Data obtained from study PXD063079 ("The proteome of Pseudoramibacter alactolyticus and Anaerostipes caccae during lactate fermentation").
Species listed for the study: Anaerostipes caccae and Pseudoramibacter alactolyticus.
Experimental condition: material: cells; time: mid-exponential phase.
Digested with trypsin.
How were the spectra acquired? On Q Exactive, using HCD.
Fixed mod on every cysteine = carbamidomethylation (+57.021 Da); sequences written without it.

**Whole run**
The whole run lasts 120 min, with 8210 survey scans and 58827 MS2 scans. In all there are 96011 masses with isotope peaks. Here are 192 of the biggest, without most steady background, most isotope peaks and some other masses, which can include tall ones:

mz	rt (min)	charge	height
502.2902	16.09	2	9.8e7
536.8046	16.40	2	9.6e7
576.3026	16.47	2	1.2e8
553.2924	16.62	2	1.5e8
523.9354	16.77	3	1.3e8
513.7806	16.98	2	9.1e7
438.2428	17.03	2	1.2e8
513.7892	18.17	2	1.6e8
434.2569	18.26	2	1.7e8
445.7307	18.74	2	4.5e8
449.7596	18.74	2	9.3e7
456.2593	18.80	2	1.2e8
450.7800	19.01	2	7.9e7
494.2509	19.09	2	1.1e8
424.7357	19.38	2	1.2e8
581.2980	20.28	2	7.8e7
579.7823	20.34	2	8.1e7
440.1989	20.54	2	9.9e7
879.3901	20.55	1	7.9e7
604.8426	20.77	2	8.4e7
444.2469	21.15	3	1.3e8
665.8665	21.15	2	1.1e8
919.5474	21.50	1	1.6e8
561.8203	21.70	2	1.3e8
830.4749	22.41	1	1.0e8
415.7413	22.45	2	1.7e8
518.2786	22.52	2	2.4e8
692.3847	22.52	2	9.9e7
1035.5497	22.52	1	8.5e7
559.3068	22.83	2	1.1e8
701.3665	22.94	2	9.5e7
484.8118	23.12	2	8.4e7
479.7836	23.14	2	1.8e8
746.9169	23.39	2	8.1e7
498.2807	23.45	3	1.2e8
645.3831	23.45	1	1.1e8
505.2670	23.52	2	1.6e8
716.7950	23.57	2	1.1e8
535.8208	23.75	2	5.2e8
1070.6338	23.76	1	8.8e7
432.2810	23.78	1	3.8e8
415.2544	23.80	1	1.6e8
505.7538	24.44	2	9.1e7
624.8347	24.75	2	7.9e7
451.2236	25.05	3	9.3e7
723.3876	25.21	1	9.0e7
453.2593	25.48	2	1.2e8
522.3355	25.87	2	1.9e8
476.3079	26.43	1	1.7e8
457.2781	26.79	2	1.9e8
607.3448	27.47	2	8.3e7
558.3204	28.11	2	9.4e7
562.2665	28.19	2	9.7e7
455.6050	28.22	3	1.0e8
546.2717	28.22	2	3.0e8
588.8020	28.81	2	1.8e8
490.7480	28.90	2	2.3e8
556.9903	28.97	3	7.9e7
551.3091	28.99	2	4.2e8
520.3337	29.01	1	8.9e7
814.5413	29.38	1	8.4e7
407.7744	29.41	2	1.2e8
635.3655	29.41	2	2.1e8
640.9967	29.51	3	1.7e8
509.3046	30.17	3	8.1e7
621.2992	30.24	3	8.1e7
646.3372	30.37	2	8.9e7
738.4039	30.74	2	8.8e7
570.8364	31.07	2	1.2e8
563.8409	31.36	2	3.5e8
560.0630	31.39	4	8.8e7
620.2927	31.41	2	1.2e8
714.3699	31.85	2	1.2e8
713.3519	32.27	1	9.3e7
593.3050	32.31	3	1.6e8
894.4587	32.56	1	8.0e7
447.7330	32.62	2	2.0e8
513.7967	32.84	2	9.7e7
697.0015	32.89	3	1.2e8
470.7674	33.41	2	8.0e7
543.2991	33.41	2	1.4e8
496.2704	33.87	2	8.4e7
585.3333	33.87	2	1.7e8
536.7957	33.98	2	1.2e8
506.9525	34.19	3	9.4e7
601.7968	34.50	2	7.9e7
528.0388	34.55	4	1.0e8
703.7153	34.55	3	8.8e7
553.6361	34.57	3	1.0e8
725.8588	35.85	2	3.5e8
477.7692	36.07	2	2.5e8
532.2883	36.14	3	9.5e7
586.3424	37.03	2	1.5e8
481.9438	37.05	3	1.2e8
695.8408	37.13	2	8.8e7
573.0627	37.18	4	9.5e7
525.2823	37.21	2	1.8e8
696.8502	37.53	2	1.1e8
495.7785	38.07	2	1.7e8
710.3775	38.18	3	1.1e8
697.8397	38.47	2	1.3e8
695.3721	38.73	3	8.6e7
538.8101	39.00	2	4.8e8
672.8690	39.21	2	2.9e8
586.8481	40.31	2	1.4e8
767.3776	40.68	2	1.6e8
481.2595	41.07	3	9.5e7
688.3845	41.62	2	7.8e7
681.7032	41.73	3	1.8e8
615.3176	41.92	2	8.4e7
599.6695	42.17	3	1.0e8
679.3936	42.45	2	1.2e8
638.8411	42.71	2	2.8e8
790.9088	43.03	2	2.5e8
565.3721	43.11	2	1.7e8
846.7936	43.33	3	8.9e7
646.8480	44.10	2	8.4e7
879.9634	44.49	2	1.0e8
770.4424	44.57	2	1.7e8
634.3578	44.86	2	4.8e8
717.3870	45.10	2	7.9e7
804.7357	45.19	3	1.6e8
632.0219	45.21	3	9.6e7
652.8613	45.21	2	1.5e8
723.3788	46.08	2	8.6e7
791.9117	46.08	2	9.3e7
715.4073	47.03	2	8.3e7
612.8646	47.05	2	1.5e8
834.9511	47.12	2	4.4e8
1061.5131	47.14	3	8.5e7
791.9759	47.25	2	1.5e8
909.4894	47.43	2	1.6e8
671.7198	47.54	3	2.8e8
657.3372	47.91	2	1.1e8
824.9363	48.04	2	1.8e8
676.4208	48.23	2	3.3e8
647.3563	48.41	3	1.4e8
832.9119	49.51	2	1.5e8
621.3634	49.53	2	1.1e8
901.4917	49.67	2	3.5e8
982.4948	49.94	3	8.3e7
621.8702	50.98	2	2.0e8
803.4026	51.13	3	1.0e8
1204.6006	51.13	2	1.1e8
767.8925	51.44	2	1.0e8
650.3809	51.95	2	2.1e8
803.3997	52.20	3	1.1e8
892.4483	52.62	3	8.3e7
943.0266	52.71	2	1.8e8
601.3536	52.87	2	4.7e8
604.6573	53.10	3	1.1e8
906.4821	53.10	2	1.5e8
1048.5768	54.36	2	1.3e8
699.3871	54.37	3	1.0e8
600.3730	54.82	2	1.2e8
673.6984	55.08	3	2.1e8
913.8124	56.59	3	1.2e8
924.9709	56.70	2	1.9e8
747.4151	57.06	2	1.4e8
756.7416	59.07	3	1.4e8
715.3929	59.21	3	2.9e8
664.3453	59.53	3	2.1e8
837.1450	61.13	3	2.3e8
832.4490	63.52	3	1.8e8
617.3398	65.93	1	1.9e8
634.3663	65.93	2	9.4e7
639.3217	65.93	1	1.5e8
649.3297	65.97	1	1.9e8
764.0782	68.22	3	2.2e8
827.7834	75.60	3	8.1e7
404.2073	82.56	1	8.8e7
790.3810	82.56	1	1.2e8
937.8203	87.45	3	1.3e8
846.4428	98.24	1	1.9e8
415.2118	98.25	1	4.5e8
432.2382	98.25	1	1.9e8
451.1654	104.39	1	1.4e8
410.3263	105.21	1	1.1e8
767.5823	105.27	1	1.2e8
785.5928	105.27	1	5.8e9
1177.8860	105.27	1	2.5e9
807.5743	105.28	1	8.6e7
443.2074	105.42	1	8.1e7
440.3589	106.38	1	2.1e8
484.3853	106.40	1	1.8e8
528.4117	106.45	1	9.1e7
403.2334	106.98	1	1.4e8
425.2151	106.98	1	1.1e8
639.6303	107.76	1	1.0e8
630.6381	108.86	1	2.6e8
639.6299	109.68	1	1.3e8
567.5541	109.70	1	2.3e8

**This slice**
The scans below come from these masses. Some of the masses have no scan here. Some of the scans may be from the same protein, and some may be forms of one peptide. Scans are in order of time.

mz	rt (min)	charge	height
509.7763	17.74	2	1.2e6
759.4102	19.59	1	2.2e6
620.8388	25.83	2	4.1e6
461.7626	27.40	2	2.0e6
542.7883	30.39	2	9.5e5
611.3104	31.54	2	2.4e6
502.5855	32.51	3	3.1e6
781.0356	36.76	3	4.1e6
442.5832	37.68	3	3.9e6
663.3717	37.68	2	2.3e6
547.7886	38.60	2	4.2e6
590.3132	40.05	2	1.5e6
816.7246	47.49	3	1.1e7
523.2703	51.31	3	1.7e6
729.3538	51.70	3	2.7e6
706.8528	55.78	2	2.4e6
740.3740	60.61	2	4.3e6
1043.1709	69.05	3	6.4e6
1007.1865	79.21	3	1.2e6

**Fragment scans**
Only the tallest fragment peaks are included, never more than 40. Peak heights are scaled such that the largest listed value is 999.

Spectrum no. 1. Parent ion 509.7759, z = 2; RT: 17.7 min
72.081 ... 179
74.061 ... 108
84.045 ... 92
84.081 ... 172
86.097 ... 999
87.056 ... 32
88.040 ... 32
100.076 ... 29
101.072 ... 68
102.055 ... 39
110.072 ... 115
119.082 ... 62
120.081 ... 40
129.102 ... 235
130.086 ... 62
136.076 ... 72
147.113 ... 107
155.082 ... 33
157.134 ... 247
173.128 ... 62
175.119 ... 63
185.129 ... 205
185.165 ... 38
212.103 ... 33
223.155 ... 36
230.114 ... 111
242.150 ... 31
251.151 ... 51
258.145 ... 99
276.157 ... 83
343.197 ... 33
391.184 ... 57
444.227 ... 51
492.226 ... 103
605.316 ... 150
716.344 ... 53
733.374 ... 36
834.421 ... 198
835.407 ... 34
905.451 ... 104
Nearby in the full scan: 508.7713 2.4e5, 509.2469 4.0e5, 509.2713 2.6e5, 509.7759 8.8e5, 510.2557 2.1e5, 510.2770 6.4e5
Peptide matches:
1) IATQLTDEK (firm, 99%)
Fragment ions: 147.113 -> y1 +K, 276.157 -> y2 +E, 391.184 -> y3 +D, 492.226 -> y4 +T, 605.316 -> y5 +L, 733.374 -> y6 +Q, 834.421 -> y7 +T, 905.451 -> y8 +A, 185.129 -> b2 +IA, 129.102 -> y1-H2O, 130.086 -> y1-NH3, 258.145 -> y2-H2O, 716.344 -> y6-NH3, 444.227 -> y8-H2O^2, 157.134 -> a2, 212.103 -> int TQ-H2O, 230.114 -> int TQ, 242.150 -> int QL, 343.197 -> int TQL, 74.061 -> immonium T, 84.045 -> immonium E-H2O, 84.081 -> immonium K-NH3, 86.097 -> immonium L/I, 88.040 -> immonium D, 101.072 -> immonium Q, 102.055 -> immonium E

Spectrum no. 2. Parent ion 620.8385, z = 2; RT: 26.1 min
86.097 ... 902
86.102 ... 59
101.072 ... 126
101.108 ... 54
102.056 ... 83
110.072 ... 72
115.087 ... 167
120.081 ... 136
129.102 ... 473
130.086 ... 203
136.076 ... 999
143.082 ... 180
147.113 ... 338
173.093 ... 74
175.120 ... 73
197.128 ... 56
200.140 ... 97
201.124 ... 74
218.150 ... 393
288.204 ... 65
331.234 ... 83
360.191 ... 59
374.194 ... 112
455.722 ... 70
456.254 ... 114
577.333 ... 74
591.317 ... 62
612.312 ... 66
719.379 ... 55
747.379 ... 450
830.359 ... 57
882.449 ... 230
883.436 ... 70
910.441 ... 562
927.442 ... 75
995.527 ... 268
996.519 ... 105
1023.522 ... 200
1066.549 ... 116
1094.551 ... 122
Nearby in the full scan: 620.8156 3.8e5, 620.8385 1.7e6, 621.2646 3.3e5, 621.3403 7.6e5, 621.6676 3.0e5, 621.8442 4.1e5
Peptide matches:
1) RGELYQYIAK (firm, 99%)
Fragment ions: 147.113 -> y1 +K, 218.150 -> y2 +A, 331.234 -> y3 +I, 456.254 -> b4, 747.379 -> b6 +YQ, 374.194 -> b6^2, 910.441 -> b7 +Y, 455.722 -> b7^2, 1023.522 -> b8 +I, 1094.551 -> b9 +A, 129.102 -> y1-H2O, 130.086 -> y1-NH3, 200.140 -> y2-H2O, 201.124 -> y2-NH3, 1066.549 -> y9-H2O, 719.379 -> a6, 882.449 -> a7, 995.527 -> a8, 86.097 -> immonium L/I, 101.072 -> immonium Q, 101.108 -> immonium K, 102.056 -> immonium E, 136.076 -> immonium Y

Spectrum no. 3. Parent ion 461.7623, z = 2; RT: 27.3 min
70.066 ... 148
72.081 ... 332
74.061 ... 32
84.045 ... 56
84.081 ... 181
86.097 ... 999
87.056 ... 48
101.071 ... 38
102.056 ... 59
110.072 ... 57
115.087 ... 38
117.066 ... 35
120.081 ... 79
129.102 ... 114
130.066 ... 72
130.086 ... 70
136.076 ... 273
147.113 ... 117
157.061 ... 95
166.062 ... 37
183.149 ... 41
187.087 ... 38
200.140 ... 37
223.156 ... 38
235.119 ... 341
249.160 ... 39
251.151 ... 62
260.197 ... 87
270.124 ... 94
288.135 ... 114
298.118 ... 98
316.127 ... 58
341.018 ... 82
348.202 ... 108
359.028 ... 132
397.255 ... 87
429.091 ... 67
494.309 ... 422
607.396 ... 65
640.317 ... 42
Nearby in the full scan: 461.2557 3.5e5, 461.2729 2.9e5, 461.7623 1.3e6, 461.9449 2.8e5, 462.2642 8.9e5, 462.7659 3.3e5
Peptide matches:
1) EWIPHIK (firm, 99%)
Fragment ions: 147.113 -> y1 +K, 260.197 -> y2 +I, 397.255 -> y3 +H, 494.309 -> y4 +P, 607.396 -> y5 +I, 316.127 -> b2 +EW, 129.102 -> y1-H2O, 130.086 -> y1-NH3, 298.118 -> b2-H2O, 102.056 -> a1, 288.135 -> a2, 223.156 -> int HI-CO, 235.119 -> int PH, 251.151 -> int HI, 348.202 -> int IPH, 70.066 -> immonium P, 84.045 -> immonium E-H2O, 84.081 -> immonium K-NH3, 86.097 -> immonium L/I, 110.072 -> immonium H

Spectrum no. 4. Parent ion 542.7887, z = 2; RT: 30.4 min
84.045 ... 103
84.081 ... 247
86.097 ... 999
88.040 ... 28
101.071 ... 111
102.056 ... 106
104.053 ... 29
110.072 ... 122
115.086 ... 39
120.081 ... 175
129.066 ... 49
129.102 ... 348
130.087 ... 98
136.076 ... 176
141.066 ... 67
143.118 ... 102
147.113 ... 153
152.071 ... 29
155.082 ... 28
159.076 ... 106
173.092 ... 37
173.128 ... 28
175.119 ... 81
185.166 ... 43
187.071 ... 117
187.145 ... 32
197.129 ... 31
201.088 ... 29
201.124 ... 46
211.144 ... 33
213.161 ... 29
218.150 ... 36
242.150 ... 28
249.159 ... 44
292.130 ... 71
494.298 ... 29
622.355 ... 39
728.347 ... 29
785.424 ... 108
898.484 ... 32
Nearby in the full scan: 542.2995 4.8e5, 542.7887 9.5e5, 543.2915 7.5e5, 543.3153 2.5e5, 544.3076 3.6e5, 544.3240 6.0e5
Peptide matches:
1) GELYQYIAK (firm, 99%)
Fragment ions: 147.113 -> y1 +K, 218.150 -> y2 +A, 494.298 -> y4 +YI, 622.355 -> y5 +Q, 785.424 -> y6 +Y, 187.071 -> b2 +GE, 129.102 -> y1-H2O, 130.087 -> y1-NH3, 201.124 -> y2-NH3, 159.076 -> a2, 292.130 -> int YQ, 84.045 -> immonium E-H2O, 84.081 -> immonium K-NH3, 86.097 -> immonium L/I, 101.071 -> immonium Q, 102.056 -> immonium E, 136.076 -> immonium Y

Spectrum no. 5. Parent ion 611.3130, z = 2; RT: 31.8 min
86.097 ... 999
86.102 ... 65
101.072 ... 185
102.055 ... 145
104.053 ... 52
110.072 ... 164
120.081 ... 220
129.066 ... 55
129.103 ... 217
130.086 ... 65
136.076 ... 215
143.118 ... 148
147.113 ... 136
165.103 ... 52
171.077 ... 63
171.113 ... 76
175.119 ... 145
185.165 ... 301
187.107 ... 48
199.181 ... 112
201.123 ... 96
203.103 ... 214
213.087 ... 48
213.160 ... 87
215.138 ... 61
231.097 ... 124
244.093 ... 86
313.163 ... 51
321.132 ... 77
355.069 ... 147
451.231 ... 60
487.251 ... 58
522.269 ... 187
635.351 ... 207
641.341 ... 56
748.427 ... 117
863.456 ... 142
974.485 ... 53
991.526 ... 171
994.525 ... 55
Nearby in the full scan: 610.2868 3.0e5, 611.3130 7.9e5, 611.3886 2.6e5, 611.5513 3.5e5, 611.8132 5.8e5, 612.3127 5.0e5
Peptide matches:
1) TEQDIIAFER (firm, 99%)
Fragment ions: 175.119 -> y1 +R, 451.231 -> y3 +FE, 522.269 -> y4 +A, 635.351 -> y5 +I, 748.427 -> y6 +I, 863.456 -> y7 +D, 991.526 -> y8 +Q, 231.097 -> b2 +TE, 974.485 -> y8-NH3, 487.251 -> y8-H2O^2, 213.087 -> b2-H2O, 203.103 -> a2, 244.093 -> int QD, 86.097 -> immonium L/I, 101.072 -> immonium Q, 102.055 -> immonium E, 120.081 -> immonium F

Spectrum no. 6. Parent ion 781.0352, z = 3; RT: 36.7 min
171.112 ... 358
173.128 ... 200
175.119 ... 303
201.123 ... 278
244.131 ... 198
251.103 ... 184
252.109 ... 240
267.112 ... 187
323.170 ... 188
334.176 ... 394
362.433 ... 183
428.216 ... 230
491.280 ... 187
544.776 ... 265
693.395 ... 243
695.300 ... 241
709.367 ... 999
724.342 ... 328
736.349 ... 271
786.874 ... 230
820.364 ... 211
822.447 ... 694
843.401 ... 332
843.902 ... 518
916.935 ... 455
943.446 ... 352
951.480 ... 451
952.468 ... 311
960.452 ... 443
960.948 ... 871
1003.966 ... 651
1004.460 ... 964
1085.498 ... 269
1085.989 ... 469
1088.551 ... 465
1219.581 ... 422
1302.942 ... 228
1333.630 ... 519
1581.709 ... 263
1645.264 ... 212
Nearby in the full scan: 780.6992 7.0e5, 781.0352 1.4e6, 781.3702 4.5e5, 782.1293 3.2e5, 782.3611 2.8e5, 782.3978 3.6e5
Peptide matches:
1) GLYSSFNTHNMHEIGYSLNR at M+1 (firm, 99%)
Fragment ions: 175.119 -> y1 +R, 709.367 -> y6, 822.447 -> y7 +I, 951.480 -> y8 +E, 1088.551 -> y9 +H, 544.776 -> y9^2, 1219.581 -> y10 +M, 1333.630 -> y11 +N, 843.401 -> y14^2 +NTH, 916.935 -> y15^2 +F, 960.452 -> y16^2 +S, 1003.966 -> y17^2 +S, 1085.498 -> y18^2 +Y, 171.112 -> b2 +GL, 334.176 -> b3 +Y, 695.300 -> b12^2, 173.128 -> int SL-CO, 201.123 -> int SL, 251.103 -> int YS, 252.109 -> int HN, 843.902 -> y14^2 13C, 960.948 -> y16^2 13C, 1004.460 -> y17^2 13C

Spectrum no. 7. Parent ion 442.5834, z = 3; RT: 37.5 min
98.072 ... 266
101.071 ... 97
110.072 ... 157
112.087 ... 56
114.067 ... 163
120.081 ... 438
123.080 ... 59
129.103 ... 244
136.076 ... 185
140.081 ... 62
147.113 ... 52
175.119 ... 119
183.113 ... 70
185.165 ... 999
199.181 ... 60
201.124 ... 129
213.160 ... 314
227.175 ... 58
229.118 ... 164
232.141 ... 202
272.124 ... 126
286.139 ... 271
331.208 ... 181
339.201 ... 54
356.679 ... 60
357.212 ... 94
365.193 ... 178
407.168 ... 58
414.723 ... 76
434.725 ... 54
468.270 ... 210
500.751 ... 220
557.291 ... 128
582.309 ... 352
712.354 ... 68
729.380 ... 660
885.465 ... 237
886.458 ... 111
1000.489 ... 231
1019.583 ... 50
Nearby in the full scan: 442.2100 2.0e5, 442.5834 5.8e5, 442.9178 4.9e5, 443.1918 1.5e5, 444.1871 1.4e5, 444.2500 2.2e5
Peptide matches:
1) VILDGVFNHVGR (firm, 99%)
Fragment ions: 175.119 -> y1 +R, 232.141 -> y2 +G, 331.208 -> y3 +V, 468.270 -> y4 +H, 582.309 -> y5 +N, 729.380 -> y6 +F, 365.193 -> y6^2, 414.723 -> y7^2 +V, 885.465 -> y8 +G, 1000.489 -> y9 +D, 500.751 -> y9^2, 557.291 -> y10^2 +L, 213.160 -> b2 +VI, 712.354 -> y6-NH3, 356.679 -> y6-NH3^2, 434.725 -> y8-NH3^2, 185.165 -> a2, 199.181 -> int IL-CO, 201.124 -> int LD-CO, 227.175 -> int IL, 229.118 -> int LD, 272.124 -> int DGV, 286.139 -> int LDG, 110.072 -> immonium H, 112.087 -> immonium R-NH3, 120.081 -> immonium F

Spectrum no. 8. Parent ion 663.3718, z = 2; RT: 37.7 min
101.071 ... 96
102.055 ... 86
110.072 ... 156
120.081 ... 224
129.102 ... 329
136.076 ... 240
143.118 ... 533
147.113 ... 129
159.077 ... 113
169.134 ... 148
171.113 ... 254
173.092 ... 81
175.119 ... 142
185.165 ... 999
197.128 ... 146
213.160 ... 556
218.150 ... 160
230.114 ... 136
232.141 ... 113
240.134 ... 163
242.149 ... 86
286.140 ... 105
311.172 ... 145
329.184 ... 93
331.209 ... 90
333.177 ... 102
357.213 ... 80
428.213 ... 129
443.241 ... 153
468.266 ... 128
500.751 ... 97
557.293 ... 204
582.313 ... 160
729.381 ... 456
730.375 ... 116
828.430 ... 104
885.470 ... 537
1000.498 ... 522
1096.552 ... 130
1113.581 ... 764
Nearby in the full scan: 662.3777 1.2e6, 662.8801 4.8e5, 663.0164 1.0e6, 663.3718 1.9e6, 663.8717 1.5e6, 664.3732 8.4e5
Same neutral mass as scan 7, at another charge and at about the same time. Shared peaks include that scan's y3, y4, y5, y6, y8, y9, y9^2 and y10^2.
Peptide matches:
1) VILDGVFNHVGR (firm, 99%)
Fragment ions: 175.119 -> y1 +R, 232.141 -> y2 +G, 331.209 -> y3 +V, 468.266 -> y4 +H, 582.313 -> y5 +N, 729.381 -> y6 +F, 885.470 -> y8 +GV, 443.241 -> y8^2, 1000.498 -> y9 +D, 500.751 -> y9^2, 1113.581 -> y10 +L, 557.293 -> y10^2, 213.160 -> b2 +VI, 1096.552 -> y10-NH3, 185.165 -> a2, 286.140 -> int LDG, 110.072 -> immonium H, 120.081 -> immonium F

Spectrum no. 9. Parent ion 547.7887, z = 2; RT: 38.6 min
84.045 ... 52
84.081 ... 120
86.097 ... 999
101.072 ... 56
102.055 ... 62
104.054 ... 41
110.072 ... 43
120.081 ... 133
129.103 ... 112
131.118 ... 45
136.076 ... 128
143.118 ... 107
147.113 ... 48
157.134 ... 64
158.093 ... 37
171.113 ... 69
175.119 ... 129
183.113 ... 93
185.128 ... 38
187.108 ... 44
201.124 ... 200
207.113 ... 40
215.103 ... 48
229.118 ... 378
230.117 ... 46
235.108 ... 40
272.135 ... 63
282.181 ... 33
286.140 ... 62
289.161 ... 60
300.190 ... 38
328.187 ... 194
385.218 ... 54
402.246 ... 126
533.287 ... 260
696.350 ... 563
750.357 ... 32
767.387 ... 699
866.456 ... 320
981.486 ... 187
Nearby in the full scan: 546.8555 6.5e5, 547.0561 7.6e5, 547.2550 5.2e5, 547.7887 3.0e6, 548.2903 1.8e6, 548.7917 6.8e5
Peptide matches:
1) LDVAYMLNR (firm, 99%)
Fragment ions: 175.119 -> y1 +R, 289.161 -> y2 +N, 402.246 -> y3 +L, 533.287 -> y4 +M, 696.350 -> y5 +Y, 767.387 -> y6 +A, 866.456 -> y7 +V, 981.486 -> y8 +D, 229.118 -> b2 +LD, 328.187 -> b3 +V, 158.093 -> y1-NH3, 272.135 -> y2-NH3, 385.218 -> y3-NH3, 750.357 -> y6-NH3, 201.124 -> a2, 300.190 -> a3, 143.118 -> int VA-CO, 171.113 -> int VA, 187.108 -> int DV-CO, 207.113 -> int AY-CO, 215.103 -> int DV, 235.108 -> int AY, 286.140 -> int DVA, 86.097 -> immonium L/I, 104.054 -> immonium M, 136.076 -> immonium Y

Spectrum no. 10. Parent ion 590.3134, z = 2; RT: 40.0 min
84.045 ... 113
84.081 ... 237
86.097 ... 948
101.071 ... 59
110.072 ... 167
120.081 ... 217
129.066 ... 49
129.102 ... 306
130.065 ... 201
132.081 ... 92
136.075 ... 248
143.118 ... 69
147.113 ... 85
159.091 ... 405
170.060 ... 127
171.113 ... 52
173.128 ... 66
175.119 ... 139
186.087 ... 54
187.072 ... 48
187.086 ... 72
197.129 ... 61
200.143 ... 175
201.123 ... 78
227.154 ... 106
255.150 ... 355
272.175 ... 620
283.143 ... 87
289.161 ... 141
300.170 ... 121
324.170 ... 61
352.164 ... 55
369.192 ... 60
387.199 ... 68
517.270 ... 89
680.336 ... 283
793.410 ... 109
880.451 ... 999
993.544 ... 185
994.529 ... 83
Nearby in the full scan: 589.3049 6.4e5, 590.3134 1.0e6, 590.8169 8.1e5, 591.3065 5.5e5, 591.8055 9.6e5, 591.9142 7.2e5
Peptide matches:
1) WLSLYVENR (firm, 99%)
Fragment ions: 175.119 -> y1 +R, 289.161 -> y2 +N, 517.270 -> y4 +VE, 680.336 -> y5 +Y, 880.451 -> y7 +SL, 993.544 -> y8 +L, 300.170 -> b2 +WL, 387.199 -> b3 +S, 369.192 -> b3-H2O, 272.175 -> a2, 173.128 -> int LS-CO, 201.123 -> int LS, 84.045 -> immonium E-H2O, 86.097 -> immonium L/I, 136.075 -> immonium Y, 159.091 -> immonium W

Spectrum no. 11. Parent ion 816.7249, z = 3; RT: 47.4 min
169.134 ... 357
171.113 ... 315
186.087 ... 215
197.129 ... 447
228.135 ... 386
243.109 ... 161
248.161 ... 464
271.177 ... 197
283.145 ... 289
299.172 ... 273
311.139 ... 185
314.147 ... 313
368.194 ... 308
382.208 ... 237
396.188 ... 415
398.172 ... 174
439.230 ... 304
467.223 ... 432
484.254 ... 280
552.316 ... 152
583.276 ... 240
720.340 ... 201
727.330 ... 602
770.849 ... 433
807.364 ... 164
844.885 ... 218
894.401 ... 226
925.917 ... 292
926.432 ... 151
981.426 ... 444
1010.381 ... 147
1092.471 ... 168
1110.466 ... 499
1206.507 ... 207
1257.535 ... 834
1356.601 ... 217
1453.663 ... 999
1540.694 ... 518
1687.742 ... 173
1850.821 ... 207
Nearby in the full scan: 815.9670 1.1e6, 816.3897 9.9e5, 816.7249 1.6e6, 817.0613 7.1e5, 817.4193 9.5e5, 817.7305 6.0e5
Peptide matches:
1) GLGANAIYFSPVFESSSHGYDTK at M+1 (firm, 99%)
Fragment ions: 248.161 -> y2 +TK, 583.276 -> y5 +GYD, 720.340 -> y6 +H, 807.364 -> y7 +S, 894.401 -> y8 +S, 981.426 -> y9 +S, 1110.466 -> y10 +E, 1257.535 -> y11 +F, 1356.601 -> y12 +V, 1453.663 -> y13 +P, 727.330 -> y13^2, 1540.694 -> y14 +S, 770.849 -> y14^2, 1687.742 -> y15 +F, 1850.821 -> y16 +Y, 925.917 -> y16^2, 171.113 -> b2 +GL, 228.135 -> b3 +G, 299.172 -> b4 +A, 484.254 -> b6 +NA, 1092.471 -> y10-H2O, 396.188 -> b5-NH3, 467.223 -> b6-NH3, 271.177 -> a4, 169.134 -> int PV-CO, 186.087 -> int AN, 197.129 -> int PV, 243.109 -> int GAN, 283.145 -> int YF-CO, 311.139 -> int YF, 314.147 -> int GANA, 398.172 -> int YFS

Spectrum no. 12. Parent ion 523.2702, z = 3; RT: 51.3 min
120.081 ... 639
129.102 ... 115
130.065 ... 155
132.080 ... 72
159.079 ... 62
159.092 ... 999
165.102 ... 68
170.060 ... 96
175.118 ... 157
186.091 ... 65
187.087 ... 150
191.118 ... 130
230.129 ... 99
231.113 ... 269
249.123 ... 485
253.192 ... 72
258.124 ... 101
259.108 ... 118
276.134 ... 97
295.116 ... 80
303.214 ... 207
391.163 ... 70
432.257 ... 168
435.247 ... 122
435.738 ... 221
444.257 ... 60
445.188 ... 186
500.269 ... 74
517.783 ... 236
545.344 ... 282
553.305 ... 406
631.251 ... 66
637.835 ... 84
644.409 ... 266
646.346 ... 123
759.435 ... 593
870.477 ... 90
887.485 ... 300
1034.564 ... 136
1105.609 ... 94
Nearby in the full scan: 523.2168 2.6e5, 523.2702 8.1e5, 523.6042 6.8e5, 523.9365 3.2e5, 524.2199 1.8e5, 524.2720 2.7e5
Peptide matches:
1) EFWAFQDVLEKR (firm, 99%)
Fragment ions: 175.118 -> y1 +R, 303.214 -> y2 +K, 432.257 -> y3 +E, 545.344 -> y4 +L, 644.409 -> y5 +V, 759.435 -> y6 +D, 887.485 -> y7 +Q, 444.257 -> y7^2, 1034.564 -> y8 +F, 517.783 -> y8^2, 1105.609 -> y9 +A, 553.305 -> y9^2, 646.346 -> y10^2 +W, 870.477 -> y7-NH3, 435.247 -> y7-H2O^2, 435.738 -> y7-NH3^2, 637.835 -> y10-NH3^2, 259.108 -> b2-H2O, 445.188 -> b3-H2O, 249.123 -> a2, 230.129 -> int WA-CO, 258.124 -> int WA, 276.134 -> int FQ, 391.163 -> int FQD, 120.081 -> immonium F, 159.092 -> immonium W

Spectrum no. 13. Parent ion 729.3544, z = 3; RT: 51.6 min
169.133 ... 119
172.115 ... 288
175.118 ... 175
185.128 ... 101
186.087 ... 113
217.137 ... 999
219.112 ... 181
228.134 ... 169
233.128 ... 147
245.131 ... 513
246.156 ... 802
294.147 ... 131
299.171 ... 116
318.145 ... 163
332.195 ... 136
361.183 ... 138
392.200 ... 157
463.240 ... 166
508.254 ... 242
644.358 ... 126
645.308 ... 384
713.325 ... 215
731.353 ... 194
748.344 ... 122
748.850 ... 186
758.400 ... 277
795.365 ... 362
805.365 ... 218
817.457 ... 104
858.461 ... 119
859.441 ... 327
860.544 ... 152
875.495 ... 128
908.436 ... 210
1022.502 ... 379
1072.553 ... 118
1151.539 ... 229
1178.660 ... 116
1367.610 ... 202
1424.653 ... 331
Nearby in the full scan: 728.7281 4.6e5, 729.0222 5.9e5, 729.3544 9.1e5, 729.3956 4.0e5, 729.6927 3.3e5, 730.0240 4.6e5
Peptide matches:
1) MIFALNAGSEEYTLHFDAR at M+1 (firm, 99%)
Fragment ions: 175.118 -> y1 +R, 246.156 -> y2 +A, 361.183 -> y3 +D, 508.254 -> y4 +F, 645.308 -> y5 +H, 758.400 -> y6 +L, 859.441 -> y7 +T, 1022.502 -> y8 +Y, 1151.539 -> y9 +E, 1367.610 -> y11 +SE, 1424.653 -> y12 +G, 748.344 -> y13^2 +A, 805.365 -> y14^2 +N, 245.131 -> b2 +MI, 392.200 -> b3 +F, 463.240 -> b4 +A, 217.137 -> a2, 185.128 -> int AL, 186.087 -> int NA, 219.112 -> int FA, 228.134 -> int LN, 299.171 -> int ALN, 332.195 -> int IFA, 748.850 -> y13^2 13C

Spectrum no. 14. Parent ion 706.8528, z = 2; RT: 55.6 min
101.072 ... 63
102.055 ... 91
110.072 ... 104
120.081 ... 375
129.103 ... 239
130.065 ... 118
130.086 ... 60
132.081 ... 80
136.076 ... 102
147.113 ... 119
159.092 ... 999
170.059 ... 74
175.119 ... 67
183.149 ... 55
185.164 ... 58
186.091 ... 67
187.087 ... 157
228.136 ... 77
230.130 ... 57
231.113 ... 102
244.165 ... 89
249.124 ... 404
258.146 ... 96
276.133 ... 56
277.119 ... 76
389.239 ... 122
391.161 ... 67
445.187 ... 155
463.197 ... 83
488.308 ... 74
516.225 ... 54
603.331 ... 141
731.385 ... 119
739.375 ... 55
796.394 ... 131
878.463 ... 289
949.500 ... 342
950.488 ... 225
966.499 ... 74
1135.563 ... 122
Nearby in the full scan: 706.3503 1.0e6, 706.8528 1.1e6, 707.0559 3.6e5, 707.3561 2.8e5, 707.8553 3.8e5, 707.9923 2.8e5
Peptide matches:
1) EFWAFQDVLEK at M+1 (firm, 99%)
Fragment ions: 147.113 -> y1 +K, 389.239 -> y3 +LE, 488.308 -> y4 +V, 603.331 -> y5 +D, 731.385 -> y6 +Q, 878.463 -> y7 +F, 949.500 -> y8 +A, 1135.563 -> y9 +W, 277.119 -> b2 +EF, 463.197 -> b3 +W, 129.103 -> y1-H2O, 130.086 -> y1-NH3, 258.146 -> y2-H2O, 445.187 -> b3-H2O, 516.225 -> b4-H2O, 102.055 -> a1, 249.124 -> a2, 276.133 -> int FQ, 391.161 -> int FQD, 101.072 -> immonium Q, 120.081 -> immonium F, 159.092 -> immonium W

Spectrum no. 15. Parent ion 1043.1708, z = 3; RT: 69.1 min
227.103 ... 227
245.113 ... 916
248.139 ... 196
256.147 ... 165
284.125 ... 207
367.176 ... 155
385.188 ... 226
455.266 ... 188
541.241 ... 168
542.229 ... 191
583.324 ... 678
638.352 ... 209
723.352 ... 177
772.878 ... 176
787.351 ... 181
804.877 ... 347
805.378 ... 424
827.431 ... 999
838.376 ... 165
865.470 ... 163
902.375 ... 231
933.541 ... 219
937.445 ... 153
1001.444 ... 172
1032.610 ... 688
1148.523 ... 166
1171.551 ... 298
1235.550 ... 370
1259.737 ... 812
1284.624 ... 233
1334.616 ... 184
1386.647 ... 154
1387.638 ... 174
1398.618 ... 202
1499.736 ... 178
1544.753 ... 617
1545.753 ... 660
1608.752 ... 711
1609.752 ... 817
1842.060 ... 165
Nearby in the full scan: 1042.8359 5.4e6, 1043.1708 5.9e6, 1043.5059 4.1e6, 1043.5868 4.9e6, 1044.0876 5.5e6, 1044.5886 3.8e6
Peptide matches:
1) QFGPEPWTLYQGLPLYSFVDNHDVM[Oxidation]R at M+2 (fair, 80%)
2) QFGPEPWTLYQGLPLYSFVDNH[Oxidation]DVMR at M+2 (speculative, 10%)
The fragments leave the site open.
Fragment ions (top candidate): 787.351 -> y6, 902.375 -> y7 +D, 1001.444 -> y8 +V, 1148.523 -> y9 +F, 1235.550 -> y10 +S, 1398.618 -> y11 +Y, 1608.752 -> y13 +PL, 804.877 -> y13^2, 723.352 -> y6-CH4SO, 838.376 -> y7-CH4SO, 937.445 -> y8-CH4SO, 1171.551 -> y10-CH4SO, 1334.616 -> y11-CH4SO, 1544.753 -> y13-CH4SO, 772.878 -> y13-CH4SO^2, 541.241 -> b5-H2O, 542.229 -> b5-NH3, 1386.647 -> b12-H2O, 1387.638 -> b12-NH3, 1499.736 -> b13-H2O, 248.139 -> a2, 284.125 -> int GPE, 367.176 -> int PWT-H2O, 385.188 -> int PWT, 805.378 -> y13^2 13C, 1545.753 -> y13-CH4SO 13C, 1609.752 -> y13 13C

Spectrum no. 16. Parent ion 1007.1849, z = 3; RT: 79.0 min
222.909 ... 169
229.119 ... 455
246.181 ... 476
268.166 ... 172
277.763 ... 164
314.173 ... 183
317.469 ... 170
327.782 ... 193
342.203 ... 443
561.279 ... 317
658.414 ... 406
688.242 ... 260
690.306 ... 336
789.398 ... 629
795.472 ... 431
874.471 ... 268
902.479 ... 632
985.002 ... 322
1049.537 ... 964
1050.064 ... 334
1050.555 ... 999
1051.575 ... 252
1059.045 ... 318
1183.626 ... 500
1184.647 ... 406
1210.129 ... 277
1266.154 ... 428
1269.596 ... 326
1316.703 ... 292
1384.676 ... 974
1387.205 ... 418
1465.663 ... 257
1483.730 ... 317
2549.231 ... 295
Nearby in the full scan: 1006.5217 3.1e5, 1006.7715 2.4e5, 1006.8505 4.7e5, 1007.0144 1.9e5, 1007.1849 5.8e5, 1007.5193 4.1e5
Peptide matches:
1) DLIFYHIFPLGAFVDDETEHGILEVK at M+2 (good, 90%)
Fragment ions: 246.181 -> y2 +VK, 658.414 -> y6, 795.472 -> y7 +H, 1384.676 -> y12, 1483.730 -> y13 +V, 985.002 -> y18^2, 1183.626 -> y21^2 +HIF, 229.119 -> b2 +DL, 342.203 -> b3 +I, 789.398 -> b6 +FYH, 902.479 -> b7 +I, 1049.537 -> b8 +F, 1316.703 -> b11 +PLG, 268.166 -> int PLG

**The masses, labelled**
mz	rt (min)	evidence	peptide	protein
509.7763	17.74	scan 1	IATQLTDEK	Alpha amylase, catalytic domain protein (B0MC02)
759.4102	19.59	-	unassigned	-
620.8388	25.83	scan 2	RGELYQYIAK	Alpha amylase, catalytic domain protein (B0MC02)
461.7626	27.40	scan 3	EWIPHIK	Alpha amylase, catalytic domain protein (B0MC02)
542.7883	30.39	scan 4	GELYQYIAK	Alpha amylase, catalytic domain protein (B0MC02)
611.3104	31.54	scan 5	TEQDIIAFER	Alpha amylase, catalytic domain protein (B0MC02)
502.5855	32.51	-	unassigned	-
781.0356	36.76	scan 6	GLYSSFNTHNMHEIGYSLNR at M+1	Alpha amylase, catalytic domain protein (B0MC02)
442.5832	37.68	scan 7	VILDGVFNHVGR	Alpha amylase, catalytic domain protein (B0MC02)
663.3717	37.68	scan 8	VILDGVFNHVGR	Alpha amylase, catalytic domain protein (B0MC02)
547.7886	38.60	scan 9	LDVAYMLNR	Alpha amylase, catalytic domain protein (B0MC02)
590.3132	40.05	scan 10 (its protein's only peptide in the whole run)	WLSLYVENR	ilvN (rests on one peptide)
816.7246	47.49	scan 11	GLGANAIYFSPVFESSSHGYDTK at M+1	Alpha amylase, catalytic domain protein (B0MC02)
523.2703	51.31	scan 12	EFWAFQDVLEKR	Alpha amylase, catalytic domain protein (B0MC02)
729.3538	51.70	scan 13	MIFALNAGSEEYTLHFDAR at M+1	Alpha amylase, catalytic domain protein (B0MC02)
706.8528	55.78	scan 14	EFWAFQDVLEK at M+1	Alpha amylase, catalytic domain protein (B0MC02)
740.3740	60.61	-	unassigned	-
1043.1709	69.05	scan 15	QFGPEPWTLYQGLPLYSFVDNHDVM[Oxidation]R at M+2 (site uncertain)	Alpha amylase, catalytic domain protein (B0MC02)
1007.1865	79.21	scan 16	DLIFYHIFPLGAFVDDETEHGILEVK at M+2	Alpha amylase, catalytic domain protein (B0MC02)

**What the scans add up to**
- Scans 1, 2, 3, 4, 5, 6, 7, 8, 9, 11, 12, 13, 14, 15 and 16: 14 peptides of Alpha amylase, catalytic domain protein (ANACAC_00945, B0MC02, Anaerostipes caccae). These scans cover residues 8-63, 92-115, 181-189, 237-291, 340-349, 370-379 and 386-404 of its 437 residues.